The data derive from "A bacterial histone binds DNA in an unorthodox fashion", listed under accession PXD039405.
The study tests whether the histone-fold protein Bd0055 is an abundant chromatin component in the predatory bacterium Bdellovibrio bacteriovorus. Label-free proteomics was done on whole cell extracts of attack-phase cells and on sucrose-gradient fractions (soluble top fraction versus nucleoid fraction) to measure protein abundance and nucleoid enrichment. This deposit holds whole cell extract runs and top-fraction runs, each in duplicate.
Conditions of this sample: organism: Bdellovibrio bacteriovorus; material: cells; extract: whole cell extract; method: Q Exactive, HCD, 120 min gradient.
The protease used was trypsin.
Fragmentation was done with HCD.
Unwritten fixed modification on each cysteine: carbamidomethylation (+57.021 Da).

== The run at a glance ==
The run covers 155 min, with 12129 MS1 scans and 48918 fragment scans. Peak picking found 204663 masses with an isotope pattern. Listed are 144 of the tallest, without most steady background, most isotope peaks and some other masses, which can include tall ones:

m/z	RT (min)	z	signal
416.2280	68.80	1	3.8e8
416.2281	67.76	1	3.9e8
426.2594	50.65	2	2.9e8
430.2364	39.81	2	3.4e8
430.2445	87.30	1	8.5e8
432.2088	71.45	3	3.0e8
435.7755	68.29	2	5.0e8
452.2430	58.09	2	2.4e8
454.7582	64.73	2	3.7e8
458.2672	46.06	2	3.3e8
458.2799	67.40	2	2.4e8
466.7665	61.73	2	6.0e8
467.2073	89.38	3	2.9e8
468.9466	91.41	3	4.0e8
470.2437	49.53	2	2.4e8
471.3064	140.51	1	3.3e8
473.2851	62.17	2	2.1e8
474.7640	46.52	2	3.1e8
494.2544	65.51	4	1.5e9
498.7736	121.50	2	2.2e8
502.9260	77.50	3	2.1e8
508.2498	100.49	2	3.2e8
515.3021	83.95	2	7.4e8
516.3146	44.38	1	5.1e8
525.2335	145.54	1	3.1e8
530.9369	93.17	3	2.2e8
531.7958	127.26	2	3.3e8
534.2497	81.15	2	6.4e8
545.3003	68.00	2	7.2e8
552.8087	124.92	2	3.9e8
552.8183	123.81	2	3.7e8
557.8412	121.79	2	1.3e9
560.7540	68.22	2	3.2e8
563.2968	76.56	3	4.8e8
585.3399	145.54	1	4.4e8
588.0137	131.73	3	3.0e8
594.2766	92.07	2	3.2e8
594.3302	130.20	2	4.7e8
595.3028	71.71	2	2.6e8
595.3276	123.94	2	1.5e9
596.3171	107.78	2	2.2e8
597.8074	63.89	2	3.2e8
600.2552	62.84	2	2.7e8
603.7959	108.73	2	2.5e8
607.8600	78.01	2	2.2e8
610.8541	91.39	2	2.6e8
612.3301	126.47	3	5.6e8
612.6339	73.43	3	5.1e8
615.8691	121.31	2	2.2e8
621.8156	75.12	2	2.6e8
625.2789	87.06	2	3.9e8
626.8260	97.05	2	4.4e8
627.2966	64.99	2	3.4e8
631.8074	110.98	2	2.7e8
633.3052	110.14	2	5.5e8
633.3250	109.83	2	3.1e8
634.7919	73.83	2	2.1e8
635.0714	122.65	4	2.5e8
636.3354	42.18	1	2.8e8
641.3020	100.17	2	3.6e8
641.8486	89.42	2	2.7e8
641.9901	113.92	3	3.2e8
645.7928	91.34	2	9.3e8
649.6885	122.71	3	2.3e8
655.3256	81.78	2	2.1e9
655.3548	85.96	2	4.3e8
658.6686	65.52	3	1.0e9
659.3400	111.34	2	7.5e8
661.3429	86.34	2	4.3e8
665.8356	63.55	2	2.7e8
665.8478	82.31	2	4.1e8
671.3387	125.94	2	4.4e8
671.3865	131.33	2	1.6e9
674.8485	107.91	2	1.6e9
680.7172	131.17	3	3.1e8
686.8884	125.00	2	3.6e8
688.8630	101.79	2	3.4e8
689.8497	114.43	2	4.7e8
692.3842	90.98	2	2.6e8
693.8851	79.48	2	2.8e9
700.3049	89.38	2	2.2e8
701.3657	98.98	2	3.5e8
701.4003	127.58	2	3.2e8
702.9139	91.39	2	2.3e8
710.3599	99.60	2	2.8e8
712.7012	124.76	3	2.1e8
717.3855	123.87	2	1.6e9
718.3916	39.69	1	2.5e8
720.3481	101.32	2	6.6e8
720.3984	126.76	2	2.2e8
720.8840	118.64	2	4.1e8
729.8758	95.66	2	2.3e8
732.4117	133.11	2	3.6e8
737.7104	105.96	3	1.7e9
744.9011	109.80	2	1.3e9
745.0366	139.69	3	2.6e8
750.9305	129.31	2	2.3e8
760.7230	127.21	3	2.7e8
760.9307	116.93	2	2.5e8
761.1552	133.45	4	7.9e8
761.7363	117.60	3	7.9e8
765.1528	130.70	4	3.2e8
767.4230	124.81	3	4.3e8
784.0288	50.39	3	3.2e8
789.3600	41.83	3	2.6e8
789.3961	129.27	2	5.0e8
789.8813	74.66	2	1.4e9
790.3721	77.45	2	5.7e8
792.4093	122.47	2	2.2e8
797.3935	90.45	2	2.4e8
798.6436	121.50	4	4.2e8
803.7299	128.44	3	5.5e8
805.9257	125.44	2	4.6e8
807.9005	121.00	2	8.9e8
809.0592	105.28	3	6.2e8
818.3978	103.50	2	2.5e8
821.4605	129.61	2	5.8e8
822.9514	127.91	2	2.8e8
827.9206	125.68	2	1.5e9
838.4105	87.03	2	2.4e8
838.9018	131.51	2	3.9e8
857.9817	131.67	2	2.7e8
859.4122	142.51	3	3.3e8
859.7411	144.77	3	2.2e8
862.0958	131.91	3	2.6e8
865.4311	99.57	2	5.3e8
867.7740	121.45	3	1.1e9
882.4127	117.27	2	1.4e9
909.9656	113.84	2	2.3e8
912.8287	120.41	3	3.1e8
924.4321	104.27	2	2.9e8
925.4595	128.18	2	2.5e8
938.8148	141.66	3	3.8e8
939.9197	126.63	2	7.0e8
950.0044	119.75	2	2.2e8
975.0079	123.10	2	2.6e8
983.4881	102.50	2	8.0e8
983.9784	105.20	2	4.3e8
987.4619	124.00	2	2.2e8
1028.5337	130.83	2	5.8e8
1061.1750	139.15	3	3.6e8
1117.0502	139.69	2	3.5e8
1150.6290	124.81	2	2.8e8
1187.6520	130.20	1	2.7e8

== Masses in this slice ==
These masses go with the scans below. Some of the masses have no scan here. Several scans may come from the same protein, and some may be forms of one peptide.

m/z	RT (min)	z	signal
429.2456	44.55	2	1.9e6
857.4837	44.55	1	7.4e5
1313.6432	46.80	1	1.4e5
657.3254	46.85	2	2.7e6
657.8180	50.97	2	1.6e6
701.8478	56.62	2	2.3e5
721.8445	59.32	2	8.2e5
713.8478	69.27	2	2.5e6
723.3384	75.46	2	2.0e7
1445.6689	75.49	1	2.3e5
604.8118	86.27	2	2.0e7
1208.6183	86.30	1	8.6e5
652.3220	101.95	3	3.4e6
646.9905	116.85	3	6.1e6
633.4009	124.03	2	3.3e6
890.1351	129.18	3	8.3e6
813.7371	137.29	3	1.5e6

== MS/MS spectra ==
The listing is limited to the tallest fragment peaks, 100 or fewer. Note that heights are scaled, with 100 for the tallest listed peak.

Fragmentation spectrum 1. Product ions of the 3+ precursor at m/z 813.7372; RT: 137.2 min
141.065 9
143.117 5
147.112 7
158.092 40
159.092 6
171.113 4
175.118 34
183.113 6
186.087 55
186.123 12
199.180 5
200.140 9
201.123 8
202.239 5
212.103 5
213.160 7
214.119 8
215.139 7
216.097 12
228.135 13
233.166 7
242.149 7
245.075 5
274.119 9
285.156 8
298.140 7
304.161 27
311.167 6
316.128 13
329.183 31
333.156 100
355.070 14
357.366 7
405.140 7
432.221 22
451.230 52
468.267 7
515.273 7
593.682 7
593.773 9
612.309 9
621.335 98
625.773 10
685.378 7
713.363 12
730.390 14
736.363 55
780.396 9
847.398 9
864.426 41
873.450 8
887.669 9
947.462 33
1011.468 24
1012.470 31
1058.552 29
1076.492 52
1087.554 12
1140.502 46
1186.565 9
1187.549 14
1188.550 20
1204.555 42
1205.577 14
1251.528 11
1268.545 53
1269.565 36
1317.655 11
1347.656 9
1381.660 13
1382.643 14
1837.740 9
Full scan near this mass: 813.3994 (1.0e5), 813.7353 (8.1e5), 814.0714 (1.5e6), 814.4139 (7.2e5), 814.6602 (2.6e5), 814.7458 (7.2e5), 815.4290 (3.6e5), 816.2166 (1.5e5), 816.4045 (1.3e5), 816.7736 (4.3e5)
Fragment ions: 175.118 [y1 +R]; 304.161 [y2 +E]; 451.230 [y3 +F]; 621.335 [y5 +GL]; 311.167 [y5++]; 736.363 [y6 +D]; 864.426 [y7 +Q]; 1011.468 [y8 +M[Oxidation]]; 1140.502 [y9 +E]; 1268.545 [y10 +Q]; 1381.660 [y11 +L]; 186.087 [b2 +NA]; 333.156 [b3 +F]; 432.221 [b4 +V]; 730.390 [b7 +ANI]; 1058.552 [b10 +TNL]; 847.398 [y7-NH3]; 947.462 [y8-CH4SO]; 1204.555 [y10-CH4SO]; 1251.528 [y10-NH3]; 625.773 [y10-H2O++]; 316.128 [b3-NH3]; 713.363 [b7-NH3]; 158.092 [a2]; 143.117 [int VA-CO]; 171.113 [int VA]; 200.140 [int NI-CO]; 215.139 [int IT]; 216.097 [int TN]; 228.135 [int NI]; 242.149 [int LQ]; 285.156 [int VAN]; 329.183 [int NIT]; 405.140 [int QEM[Oxidation]]; 1012.470 [y8 isotope]
Peptide: NAFVANITNLLQEM[Oxidation]QDGLFER
ID confidence: near certain, 99%
From: Proline--tRNA ligase (proS, Q6MIW2)

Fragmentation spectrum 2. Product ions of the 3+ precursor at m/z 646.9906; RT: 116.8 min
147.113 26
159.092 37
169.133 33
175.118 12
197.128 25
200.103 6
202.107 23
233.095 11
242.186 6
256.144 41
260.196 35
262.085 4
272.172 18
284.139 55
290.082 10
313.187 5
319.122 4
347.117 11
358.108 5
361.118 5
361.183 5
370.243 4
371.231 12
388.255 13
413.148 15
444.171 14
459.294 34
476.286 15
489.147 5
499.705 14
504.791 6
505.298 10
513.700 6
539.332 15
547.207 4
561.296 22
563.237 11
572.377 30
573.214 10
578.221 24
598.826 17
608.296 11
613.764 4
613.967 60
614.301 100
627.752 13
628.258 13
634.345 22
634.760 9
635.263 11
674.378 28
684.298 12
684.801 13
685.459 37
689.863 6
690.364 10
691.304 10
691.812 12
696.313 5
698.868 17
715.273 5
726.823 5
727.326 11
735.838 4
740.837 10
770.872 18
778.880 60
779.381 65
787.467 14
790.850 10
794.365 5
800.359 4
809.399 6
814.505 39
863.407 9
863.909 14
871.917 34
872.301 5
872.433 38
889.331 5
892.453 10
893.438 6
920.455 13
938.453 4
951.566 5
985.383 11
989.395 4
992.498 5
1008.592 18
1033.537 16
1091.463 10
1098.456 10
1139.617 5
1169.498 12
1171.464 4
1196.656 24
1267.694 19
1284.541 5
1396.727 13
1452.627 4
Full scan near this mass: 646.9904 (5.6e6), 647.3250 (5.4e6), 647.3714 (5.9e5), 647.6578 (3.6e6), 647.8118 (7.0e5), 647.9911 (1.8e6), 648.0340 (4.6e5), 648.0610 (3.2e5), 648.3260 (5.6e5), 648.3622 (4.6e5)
Fragment ions: 147.113 [y1 +K]; 260.196 [y2 +L]; 388.255 [y3 +Q]; 459.294 [y4 +A]; 572.377 [y5 +L]; 685.459 [y6 +L]; 814.505 [y7 +E]; 951.566 [y8 +H]; 476.286 [y8++]; 1008.592 [y9 +G]; 504.791 [y9++]; 1139.617 [y10 +M]; 1196.656 [y11 +G]; 598.826 [y11++]; 1267.694 [y12 +A]; 634.345 [y12++]; 1396.727 [y13 +E]; 698.868 [y13++]; 778.880 [y14++ +C]; 871.917 [y15++ +W]; 920.455 [y16++ +P]; 613.967 [y16+++]; 197.128 [b2 +VP]; 563.237 [b10++]; 627.752 [b11++ +E]; 684.298 [b12++ +L]; 740.837 [b13++ +L]; 242.186 [y2-H2O]; 370.243 [y3-H2O]; 371.231 [y3-NH3]; 689.863 [y13-H2O++]; 690.364 [y13-NH3++]; 863.407 [y15-NH3++]; 169.133 [a2]; 200.103 [int AQ]; 256.144 [int PW-CO]; 262.085 [int CE-CO]; 284.139 [int PW]; 290.082 [int CE]; 313.187 [int LAQ]; 319.122 [int WC-CO]; 347.117 [int WC]; 361.118 [int CEA]; 444.171 [int PWC]; 573.214 [int PWCE]; 159.092 [W immonium]; 614.301 [y16+++ isotope]; 628.258 [b11++ isotope]; 684.801 [b12++ isotope]; 779.381 [y14++ isotope]; 863.909 [y15-NH3++ isotope]
Peptide: VPWCEAGMGHELLAQLK
ID confidence: near certain, 99%
From: Proline--tRNA ligase (proS, Q6MIW2)

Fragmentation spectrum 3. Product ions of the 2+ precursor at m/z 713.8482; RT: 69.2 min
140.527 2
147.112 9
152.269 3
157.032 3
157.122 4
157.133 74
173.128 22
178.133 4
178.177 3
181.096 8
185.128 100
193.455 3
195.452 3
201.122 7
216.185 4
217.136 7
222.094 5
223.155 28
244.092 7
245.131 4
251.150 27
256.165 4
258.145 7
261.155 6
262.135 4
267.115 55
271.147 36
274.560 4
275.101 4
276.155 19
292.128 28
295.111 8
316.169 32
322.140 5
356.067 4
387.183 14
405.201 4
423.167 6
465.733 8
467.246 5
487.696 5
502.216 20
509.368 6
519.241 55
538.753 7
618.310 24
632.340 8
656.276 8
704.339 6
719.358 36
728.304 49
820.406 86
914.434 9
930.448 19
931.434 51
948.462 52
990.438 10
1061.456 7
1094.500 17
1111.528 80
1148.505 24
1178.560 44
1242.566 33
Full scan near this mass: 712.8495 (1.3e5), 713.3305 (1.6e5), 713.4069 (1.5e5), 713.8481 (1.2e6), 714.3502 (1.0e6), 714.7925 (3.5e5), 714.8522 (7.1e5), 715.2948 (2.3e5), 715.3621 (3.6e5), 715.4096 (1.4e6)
Fragment ions: 147.112 [y1 +K]; 276.155 [y2 +E]; 405.201 [y3 +E]; 519.241 [y4 +N]; 618.310 [y5 +V]; 719.358 [y6 +T]; 820.406 [y7 +T]; 948.462 [y8 +Q]; 1111.528 [y9 +Y]; 1242.566 [y10 +M]; 185.128 [b2 +AL]; 316.169 [b3 +M]; 258.145 [y2-H2O]; 502.216 [y4-NH3]; 930.448 [y8-H2O]; 931.434 [y8-NH3]; 465.733 [y8-H2O++]; 1094.500 [y9-NH3]; 157.133 [a2]; 173.128 [int TV-CO]; 201.122 [int TV]; 217.136 [int LM-CO]; 244.092 [int NE]; 245.131 [int LM]; 267.115 [int MY-CO]; 292.128 [int YQ]; 295.111 [int MY]; 423.167 [int MYQ]
Peptide: ALMYQTTVNEEK
ID confidence: near certain, 99%
From: Metallo-beta-lactamase superfamily protein (Bd1301, Q6MNF6)

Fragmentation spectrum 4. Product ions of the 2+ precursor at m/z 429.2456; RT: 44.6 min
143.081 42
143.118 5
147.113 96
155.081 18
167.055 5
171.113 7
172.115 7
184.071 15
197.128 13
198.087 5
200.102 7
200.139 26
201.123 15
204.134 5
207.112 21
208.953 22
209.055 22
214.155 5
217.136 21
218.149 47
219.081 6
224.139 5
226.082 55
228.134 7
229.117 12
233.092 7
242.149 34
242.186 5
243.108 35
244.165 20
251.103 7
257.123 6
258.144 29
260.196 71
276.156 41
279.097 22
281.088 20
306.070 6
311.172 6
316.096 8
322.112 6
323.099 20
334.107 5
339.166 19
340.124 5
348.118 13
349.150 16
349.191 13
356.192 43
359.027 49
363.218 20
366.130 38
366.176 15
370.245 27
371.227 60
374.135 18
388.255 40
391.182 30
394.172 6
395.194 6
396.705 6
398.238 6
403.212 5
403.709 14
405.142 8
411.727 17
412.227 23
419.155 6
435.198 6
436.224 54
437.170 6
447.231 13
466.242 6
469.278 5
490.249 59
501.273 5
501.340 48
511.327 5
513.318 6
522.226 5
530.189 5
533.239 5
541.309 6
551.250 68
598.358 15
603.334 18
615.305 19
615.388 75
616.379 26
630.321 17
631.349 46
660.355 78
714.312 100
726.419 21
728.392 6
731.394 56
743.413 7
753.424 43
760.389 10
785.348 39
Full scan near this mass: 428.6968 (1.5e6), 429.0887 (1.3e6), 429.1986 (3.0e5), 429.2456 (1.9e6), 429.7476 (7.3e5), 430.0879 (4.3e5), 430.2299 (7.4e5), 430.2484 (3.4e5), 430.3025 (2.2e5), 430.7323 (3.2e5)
Fragment ions: 147.113 [y1 +K]; 260.196 [y2 +L]; 388.255 [y3 +Q]; 501.340 [y4 +I]; 615.388 [y5 +N]; 243.108 [b2 +NQ]; 242.186 [y2-H2O]; 370.245 [y3-H2O]; 371.227 [y3-NH3]; 598.358 [y5-NH3]; 726.419 [y6-NH3]; 226.082 [b2-NH3]; 340.124 [b3-NH3]; 356.192 [int QNI]; 469.278 [int NIQL]
Peptide: NQNIQLK
ID confidence: very likely, 95%
From: Metallo-beta-lactamase superfamily protein (Bd1301, Q6MNF6)
Another precursor seems to contribute: AAYDSMAK/2 at m/z 428.70, with 143.081 [b2]; 218.149 [y2]; 349.191 [y3]; 436.224 [y4]; 551.250 [y5]; 714.312 [y6]; 785.348 [y7]

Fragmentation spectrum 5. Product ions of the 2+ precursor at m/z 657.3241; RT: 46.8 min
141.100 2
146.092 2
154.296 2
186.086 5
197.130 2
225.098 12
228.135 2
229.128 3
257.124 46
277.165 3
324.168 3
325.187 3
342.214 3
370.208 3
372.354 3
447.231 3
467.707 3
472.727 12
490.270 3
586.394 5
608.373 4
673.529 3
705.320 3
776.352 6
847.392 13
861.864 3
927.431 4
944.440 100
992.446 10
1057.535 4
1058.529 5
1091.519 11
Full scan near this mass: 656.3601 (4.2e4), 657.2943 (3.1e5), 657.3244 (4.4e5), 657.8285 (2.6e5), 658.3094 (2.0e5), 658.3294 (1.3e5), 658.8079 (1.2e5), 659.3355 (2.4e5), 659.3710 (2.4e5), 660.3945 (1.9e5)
Fragment ions: 447.231 [y4]; 705.320 [y6 +EE]; 776.352 [y7 +A]; 847.392 [y8 +A]; 944.440 [y9 +P]; 472.727 [y9++]; 1057.535 [y10 +L]; 257.124 [b3 +AGQ]; 370.208 [b4 +L]; 927.431 [y9-NH3]; 229.128 [a3]; 342.214 [a4]; 186.086 [int GQ]; 1058.529 [y10 isotope]
Peptide: AGQLPAAEENGTR
ID confidence: near certain, 99%
From: Metallo-beta-lactamase superfamily protein (Bd1301, Q6MNF6)

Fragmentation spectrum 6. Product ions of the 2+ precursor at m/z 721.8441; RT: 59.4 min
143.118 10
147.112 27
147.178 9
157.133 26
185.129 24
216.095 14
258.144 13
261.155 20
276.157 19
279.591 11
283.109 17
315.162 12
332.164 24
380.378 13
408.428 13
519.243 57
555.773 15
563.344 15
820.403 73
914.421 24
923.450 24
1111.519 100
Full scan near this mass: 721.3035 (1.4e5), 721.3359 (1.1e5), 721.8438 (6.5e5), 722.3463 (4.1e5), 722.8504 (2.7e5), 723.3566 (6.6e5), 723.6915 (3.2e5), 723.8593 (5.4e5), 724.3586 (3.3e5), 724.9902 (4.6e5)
Relative to scan 3, the neutral mass is about 15.99 Da heavier. The peaks in common include that scan's b2, y1, y2, y4, y7 and y9. Moved by the same mass: scan 3's b3 to 332.164.
Fragment ions: 147.112 [y1 +K]; 276.157 [y2 +E]; 519.243 [y4 +NE]; 820.403 [y7 +TTV]; 1111.519 [y9 +YQ]; 185.129 [b2 +AL]; 332.164 [b3 +M[Oxidation]]; 258.144 [y2-H2O]; 157.133 [a2]
Peptide: ALM[Oxidation]YQTTVNEEK
ID confidence: near certain, 99%
From: Metallo-beta-lactamase superfamily protein (Bd1301, Q6MNF6)

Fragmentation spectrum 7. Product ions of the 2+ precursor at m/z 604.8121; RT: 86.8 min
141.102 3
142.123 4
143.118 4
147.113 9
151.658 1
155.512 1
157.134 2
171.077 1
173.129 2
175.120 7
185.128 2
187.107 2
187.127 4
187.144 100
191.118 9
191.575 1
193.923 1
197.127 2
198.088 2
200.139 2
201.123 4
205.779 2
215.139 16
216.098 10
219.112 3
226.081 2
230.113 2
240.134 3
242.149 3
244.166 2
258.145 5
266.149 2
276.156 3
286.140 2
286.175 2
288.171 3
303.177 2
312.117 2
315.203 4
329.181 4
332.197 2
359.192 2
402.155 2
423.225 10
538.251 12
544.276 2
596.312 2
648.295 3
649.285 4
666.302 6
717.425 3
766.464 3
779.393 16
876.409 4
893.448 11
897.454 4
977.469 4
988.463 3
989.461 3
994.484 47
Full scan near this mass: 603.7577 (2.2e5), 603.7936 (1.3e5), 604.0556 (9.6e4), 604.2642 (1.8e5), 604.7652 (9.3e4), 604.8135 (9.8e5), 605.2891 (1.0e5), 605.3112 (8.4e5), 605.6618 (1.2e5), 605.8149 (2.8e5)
Fragment ions: 147.113 [y1 +K]; 276.156 [y2 +E]; 423.225 [y3 +F]; 538.251 [y4 +D]; 779.393 [y6 +LQ]; 994.484 [y8 +TN]; 215.139 [b2 +TI]; 258.145 [y2-H2O]; 648.295 [y5-H2O]; 649.285 [y5-NH3]; 876.409 [y7-NH3]; 197.127 [b2-H2O]; 187.144 [a2]; 198.088 [int TN-H2O]; 216.098 [int TN]; 242.149 [int LQ]; 329.181 [int ITN]
Peptide: TITNLQDFEK
ID confidence: near certain, 99%
From: Proline--tRNA ligase (proS, Q6MIW2)

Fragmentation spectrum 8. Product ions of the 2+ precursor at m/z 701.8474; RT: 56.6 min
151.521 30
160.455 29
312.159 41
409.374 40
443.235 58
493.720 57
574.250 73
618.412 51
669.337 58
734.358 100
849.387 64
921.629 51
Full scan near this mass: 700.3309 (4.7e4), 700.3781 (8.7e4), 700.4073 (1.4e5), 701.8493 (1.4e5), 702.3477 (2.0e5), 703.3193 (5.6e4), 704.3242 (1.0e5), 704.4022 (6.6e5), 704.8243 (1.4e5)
Fragment ions: 443.235 [y4]; 734.358 [y6 +YQ]; 849.387 [y7 +D]; 493.720 [y8++ +H]; 669.337 [b6]
Peptide: IFVGHDYQPNGR
ID confidence: very likely, 90%
From: Metallo-beta-lactamase superfamily protein (Bd1301, Q6MNF6)

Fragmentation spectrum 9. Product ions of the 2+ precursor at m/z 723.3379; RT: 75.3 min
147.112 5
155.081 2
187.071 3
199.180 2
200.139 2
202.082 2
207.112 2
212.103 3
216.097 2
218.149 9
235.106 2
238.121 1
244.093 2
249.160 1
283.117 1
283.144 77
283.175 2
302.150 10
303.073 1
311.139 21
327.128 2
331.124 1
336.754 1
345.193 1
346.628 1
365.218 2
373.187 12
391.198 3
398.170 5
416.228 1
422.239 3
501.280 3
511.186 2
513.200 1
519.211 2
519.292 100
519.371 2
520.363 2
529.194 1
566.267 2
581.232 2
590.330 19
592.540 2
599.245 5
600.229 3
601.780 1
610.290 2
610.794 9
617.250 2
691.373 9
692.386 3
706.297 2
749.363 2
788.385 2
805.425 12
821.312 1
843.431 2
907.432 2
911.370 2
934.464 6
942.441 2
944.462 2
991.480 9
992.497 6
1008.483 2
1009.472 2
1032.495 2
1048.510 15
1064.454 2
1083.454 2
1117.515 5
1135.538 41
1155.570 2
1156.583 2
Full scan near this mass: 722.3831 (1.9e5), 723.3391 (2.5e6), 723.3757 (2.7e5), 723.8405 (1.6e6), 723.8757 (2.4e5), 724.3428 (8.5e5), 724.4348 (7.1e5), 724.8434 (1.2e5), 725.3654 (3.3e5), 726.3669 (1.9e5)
Fragment ions: 147.112 [y1 +K]; 218.149 [y2 +A]; 365.218 [y3 +F]; 422.239 [y4 +G]; 519.292 [y5 +P]; 590.330 [y6 +A]; 691.373 [y7 +T]; 805.425 [y8 +N]; 934.464 [y9 +E]; 991.480 [y10 +G]; 1048.510 [y11 +G]; 1135.538 [y12 +S]; 311.139 [b2 +YF]; 398.170 [b3 +S]; 200.139 [y2-H2O]; 788.385 [y8-NH3]; 1117.515 [y12-H2O]; 283.144 [a2]; 155.081 [int PG]; 187.071 [int GE]; 202.082 [int SGG]; 207.112 [int FS-CO]; 216.097 [int NT]; 235.106 [int FS]; 244.093 [int EN]; 302.150 [int PGF]; 331.124 [int SGGE]; 373.187 [int APGF]
Peptide: YFSGGENTAPGFAK
ID confidence: near certain, 99%
From: Proline--tRNA ligase (proS, Q6MIW2)

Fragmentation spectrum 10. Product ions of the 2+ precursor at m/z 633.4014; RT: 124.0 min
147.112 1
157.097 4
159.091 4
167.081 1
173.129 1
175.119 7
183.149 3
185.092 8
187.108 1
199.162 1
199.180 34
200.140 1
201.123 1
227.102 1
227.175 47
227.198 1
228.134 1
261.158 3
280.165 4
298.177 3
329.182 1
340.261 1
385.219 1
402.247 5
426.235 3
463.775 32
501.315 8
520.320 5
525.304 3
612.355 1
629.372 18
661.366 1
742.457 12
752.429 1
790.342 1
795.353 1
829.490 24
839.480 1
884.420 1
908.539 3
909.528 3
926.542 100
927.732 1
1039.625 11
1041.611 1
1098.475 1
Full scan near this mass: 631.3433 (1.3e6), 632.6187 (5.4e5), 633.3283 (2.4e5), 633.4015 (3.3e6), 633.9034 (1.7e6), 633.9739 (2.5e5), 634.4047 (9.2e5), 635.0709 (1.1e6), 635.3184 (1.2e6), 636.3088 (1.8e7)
Fragment ions: 175.119 [y1 +R]; 402.247 [y3 +NI]; 501.315 [y4 +V]; 629.372 [y5 +Q]; 742.457 [y6 +I]; 829.490 [y7 +S]; 926.542 [y8 +P]; 463.775 [y8++]; 1039.625 [y9 +L]; 520.320 [y9++]; 227.175 [b2 +LL]; 340.261 [b3 +L]; 385.219 [y3-NH3]; 908.539 [y8-H2O]; 199.180 [a2]; 157.097 [int PS-CO]; 167.081 [int PS-H2O]; 173.129 [int SI-CO]; 185.092 [int PS]; 200.140 [int QV-CO]; 201.123 [int SI]; 228.134 [int QV]; 280.165 [int LPS-H2O]; 298.177 [int LPS]; 329.182 [int SIQ]; 426.235 [int PSIQ]; 525.304 [int PSIQV]
Peptide: LLLPSIQVNIR
ID confidence: near certain, 98%
From: Metallo-beta-lactamase superfamily protein (Bd1301, Q6MNF6)

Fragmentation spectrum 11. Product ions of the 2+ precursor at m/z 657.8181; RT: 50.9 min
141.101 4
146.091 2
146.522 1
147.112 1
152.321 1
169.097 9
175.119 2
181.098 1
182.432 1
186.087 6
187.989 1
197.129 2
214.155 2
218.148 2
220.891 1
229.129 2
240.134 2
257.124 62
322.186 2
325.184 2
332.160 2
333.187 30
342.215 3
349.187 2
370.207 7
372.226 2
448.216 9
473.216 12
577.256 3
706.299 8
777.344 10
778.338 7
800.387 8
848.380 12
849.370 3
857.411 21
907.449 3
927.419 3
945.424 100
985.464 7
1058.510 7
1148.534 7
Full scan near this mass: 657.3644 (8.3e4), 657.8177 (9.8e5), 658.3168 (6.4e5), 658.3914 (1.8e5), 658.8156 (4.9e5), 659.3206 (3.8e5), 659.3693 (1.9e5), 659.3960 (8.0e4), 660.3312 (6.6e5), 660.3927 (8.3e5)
Compared with scan 5, this peptide measures about 0.99 Da heavier. Recurring here: that scan's b3 and b4. Shifted by that mass, divided by the ion's charge: that scan's y4 to 448.216, y6 to 706.299, y8 to 848.380, y9 to 945.424, y9++ to 473.216.
Fragment ions: 175.119 [y1 +R]; 333.187 [y3 +GT]; 448.216 [y4 +N[Deamidated]]; 577.256 [y5 +E]; 706.299 [y6 +E]; 848.380 [y8 +AA]; 945.424 [y9 +P]; 473.216 [y9++]; 1058.510 [y10 +L]; 257.124 [b3 +AGQ]; 370.207 [b4 +L]; 927.419 [y9-H2O]; 229.129 [a3]; 342.215 [a4]; 141.101 [int PA-CO]; 169.097 [int PA]; 186.087 [int GQ]; 240.134 [int PAA]
Peptide: AGQLPAAEEN[Deamidated]GTR
ID confidence: near certain, 99%
From: Metallo-beta-lactamase superfamily protein (Bd1301, Q6MNF6)

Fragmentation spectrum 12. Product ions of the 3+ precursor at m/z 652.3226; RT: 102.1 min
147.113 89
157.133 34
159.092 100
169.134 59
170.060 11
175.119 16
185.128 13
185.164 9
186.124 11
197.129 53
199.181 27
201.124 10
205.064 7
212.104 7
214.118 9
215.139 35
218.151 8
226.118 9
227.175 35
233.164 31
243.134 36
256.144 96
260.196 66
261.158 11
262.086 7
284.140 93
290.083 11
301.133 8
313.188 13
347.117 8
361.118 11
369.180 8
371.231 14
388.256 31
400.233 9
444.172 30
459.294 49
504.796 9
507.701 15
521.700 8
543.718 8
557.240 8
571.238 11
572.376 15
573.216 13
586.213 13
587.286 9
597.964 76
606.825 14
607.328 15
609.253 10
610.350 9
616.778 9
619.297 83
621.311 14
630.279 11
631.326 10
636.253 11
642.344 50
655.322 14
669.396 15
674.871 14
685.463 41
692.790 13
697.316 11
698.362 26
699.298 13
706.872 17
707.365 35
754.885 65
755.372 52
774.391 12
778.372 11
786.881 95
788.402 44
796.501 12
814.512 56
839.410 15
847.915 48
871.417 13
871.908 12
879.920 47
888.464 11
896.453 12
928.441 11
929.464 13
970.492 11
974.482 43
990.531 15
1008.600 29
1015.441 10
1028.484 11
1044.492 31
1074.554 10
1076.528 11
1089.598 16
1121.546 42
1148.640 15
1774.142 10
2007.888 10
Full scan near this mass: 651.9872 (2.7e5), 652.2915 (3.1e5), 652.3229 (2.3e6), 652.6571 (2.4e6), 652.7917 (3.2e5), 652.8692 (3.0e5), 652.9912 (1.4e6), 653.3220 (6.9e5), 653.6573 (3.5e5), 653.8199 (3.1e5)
Relative to scan 2, this peptide measures about 16.00 Da heavier. Shared peaks include that scan's y1, y2, y3, y4, y5, y6, y7 and y9++. Moved by the same mass, divided by the ion's charge: that scan's b10++ to 571.238, y11++ to 606.825, y12++ to 642.344, y13++ to 706.872, y14++ to 786.881.
Fragment ions: 147.113 [y1 +K]; 260.196 [y2 +L]; 388.256 [y3 +Q]; 459.294 [y4 +A]; 572.376 [y5 +L]; 685.463 [y6 +L]; 814.512 [y7 +E]; 504.796 [y9++ +GH]; 606.825 [y11++ +GM[Oxidation]]; 642.344 [y12++ +A]; 706.872 [y13++ +E]; 786.881 [y14++ +C]; 879.920 [y15++ +W]; 928.441 [y16++ +P]; 619.297 [y16+++]; 197.129 [b2 +VP]; 571.238 [b10++]; 371.231 [y3-NH3]; 796.501 [y7-H2O]; 1148.640 [y11-CH4SO]; 754.885 [y14-CH4SO++]; 778.372 [y14-NH3++]; 847.915 [y15-CH4SO++]; 896.453 [y16-CH4SO++]; 169.134 [a2]; 262.086 [int GM[Oxidation]G]; 313.188 [int LAQ]; 361.118 [int CEA]; 444.172 [int PWC]; 573.216 [int PWCE]; 159.092 [W immonium]; 607.328 [y11++ isotope]
Peptide: VPWCEAGM[Oxidation]GHELLAQLK
ID confidence: near certain, 99%
From: Proline--tRNA ligase (proS, Q6MIW2)

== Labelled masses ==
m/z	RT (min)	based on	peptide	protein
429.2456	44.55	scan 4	NQNIQLK	Metallo-beta-lactamase superfamily protein (Q6MNF6)
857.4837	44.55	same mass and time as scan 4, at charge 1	NQNIQLK	Metallo-beta-lactamase superfamily protein (Q6MNF6)
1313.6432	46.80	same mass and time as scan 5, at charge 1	AGQLPAAEENGTR	Metallo-beta-lactamase superfamily protein (Q6MNF6)
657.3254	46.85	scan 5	AGQLPAAEENGTR	Metallo-beta-lactamase superfamily protein (Q6MNF6)
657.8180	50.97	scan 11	AGQLPAAEEN[Deamidated]GTR	Metallo-beta-lactamase superfamily protein (Q6MNF6)
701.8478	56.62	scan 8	IFVGHDYQPNGR	Metallo-beta-lactamase superfamily protein (Q6MNF6)
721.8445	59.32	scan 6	ALM[Oxidation]YQTTVNEEK	Metallo-beta-lactamase superfamily protein (Q6MNF6)
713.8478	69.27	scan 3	ALMYQTTVNEEK	Metallo-beta-lactamase superfamily protein (Q6MNF6)
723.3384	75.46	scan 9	YFSGGENTAPGFAK	proS
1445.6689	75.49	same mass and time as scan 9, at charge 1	YFSGGENTAPGFAK	proS
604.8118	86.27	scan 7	TITNLQDFEK	proS
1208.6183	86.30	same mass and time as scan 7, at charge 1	TITNLQDFEK	proS
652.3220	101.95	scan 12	VPWCEAGM[Oxidation]GHELLAQLK	proS
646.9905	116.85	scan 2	VPWCEAGMGHELLAQLK	proS
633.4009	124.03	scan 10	LLLPSIQVNIR	Metallo-beta-lactamase superfamily protein (Q6MNF6)
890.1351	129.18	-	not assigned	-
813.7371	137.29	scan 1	NAFVANITNLLQEM[Oxidation]QDGLFER	proS

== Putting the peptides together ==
- Scans 1, 2, 7, 9 and 12: 4 peptides of Proline--tRNA ligase (proS, Q6MIW2). These scans cover residues 394-414 and 425-465 of its 499 residues.
- Scans 3, 4, 5, 6, 8, 10 and 11: 5 peptides of Metallo-beta-lactamase superfamily protein (Bd1301, Q6MNF6). These scans cover residues 201-231 and 255-278 of its 286 residues.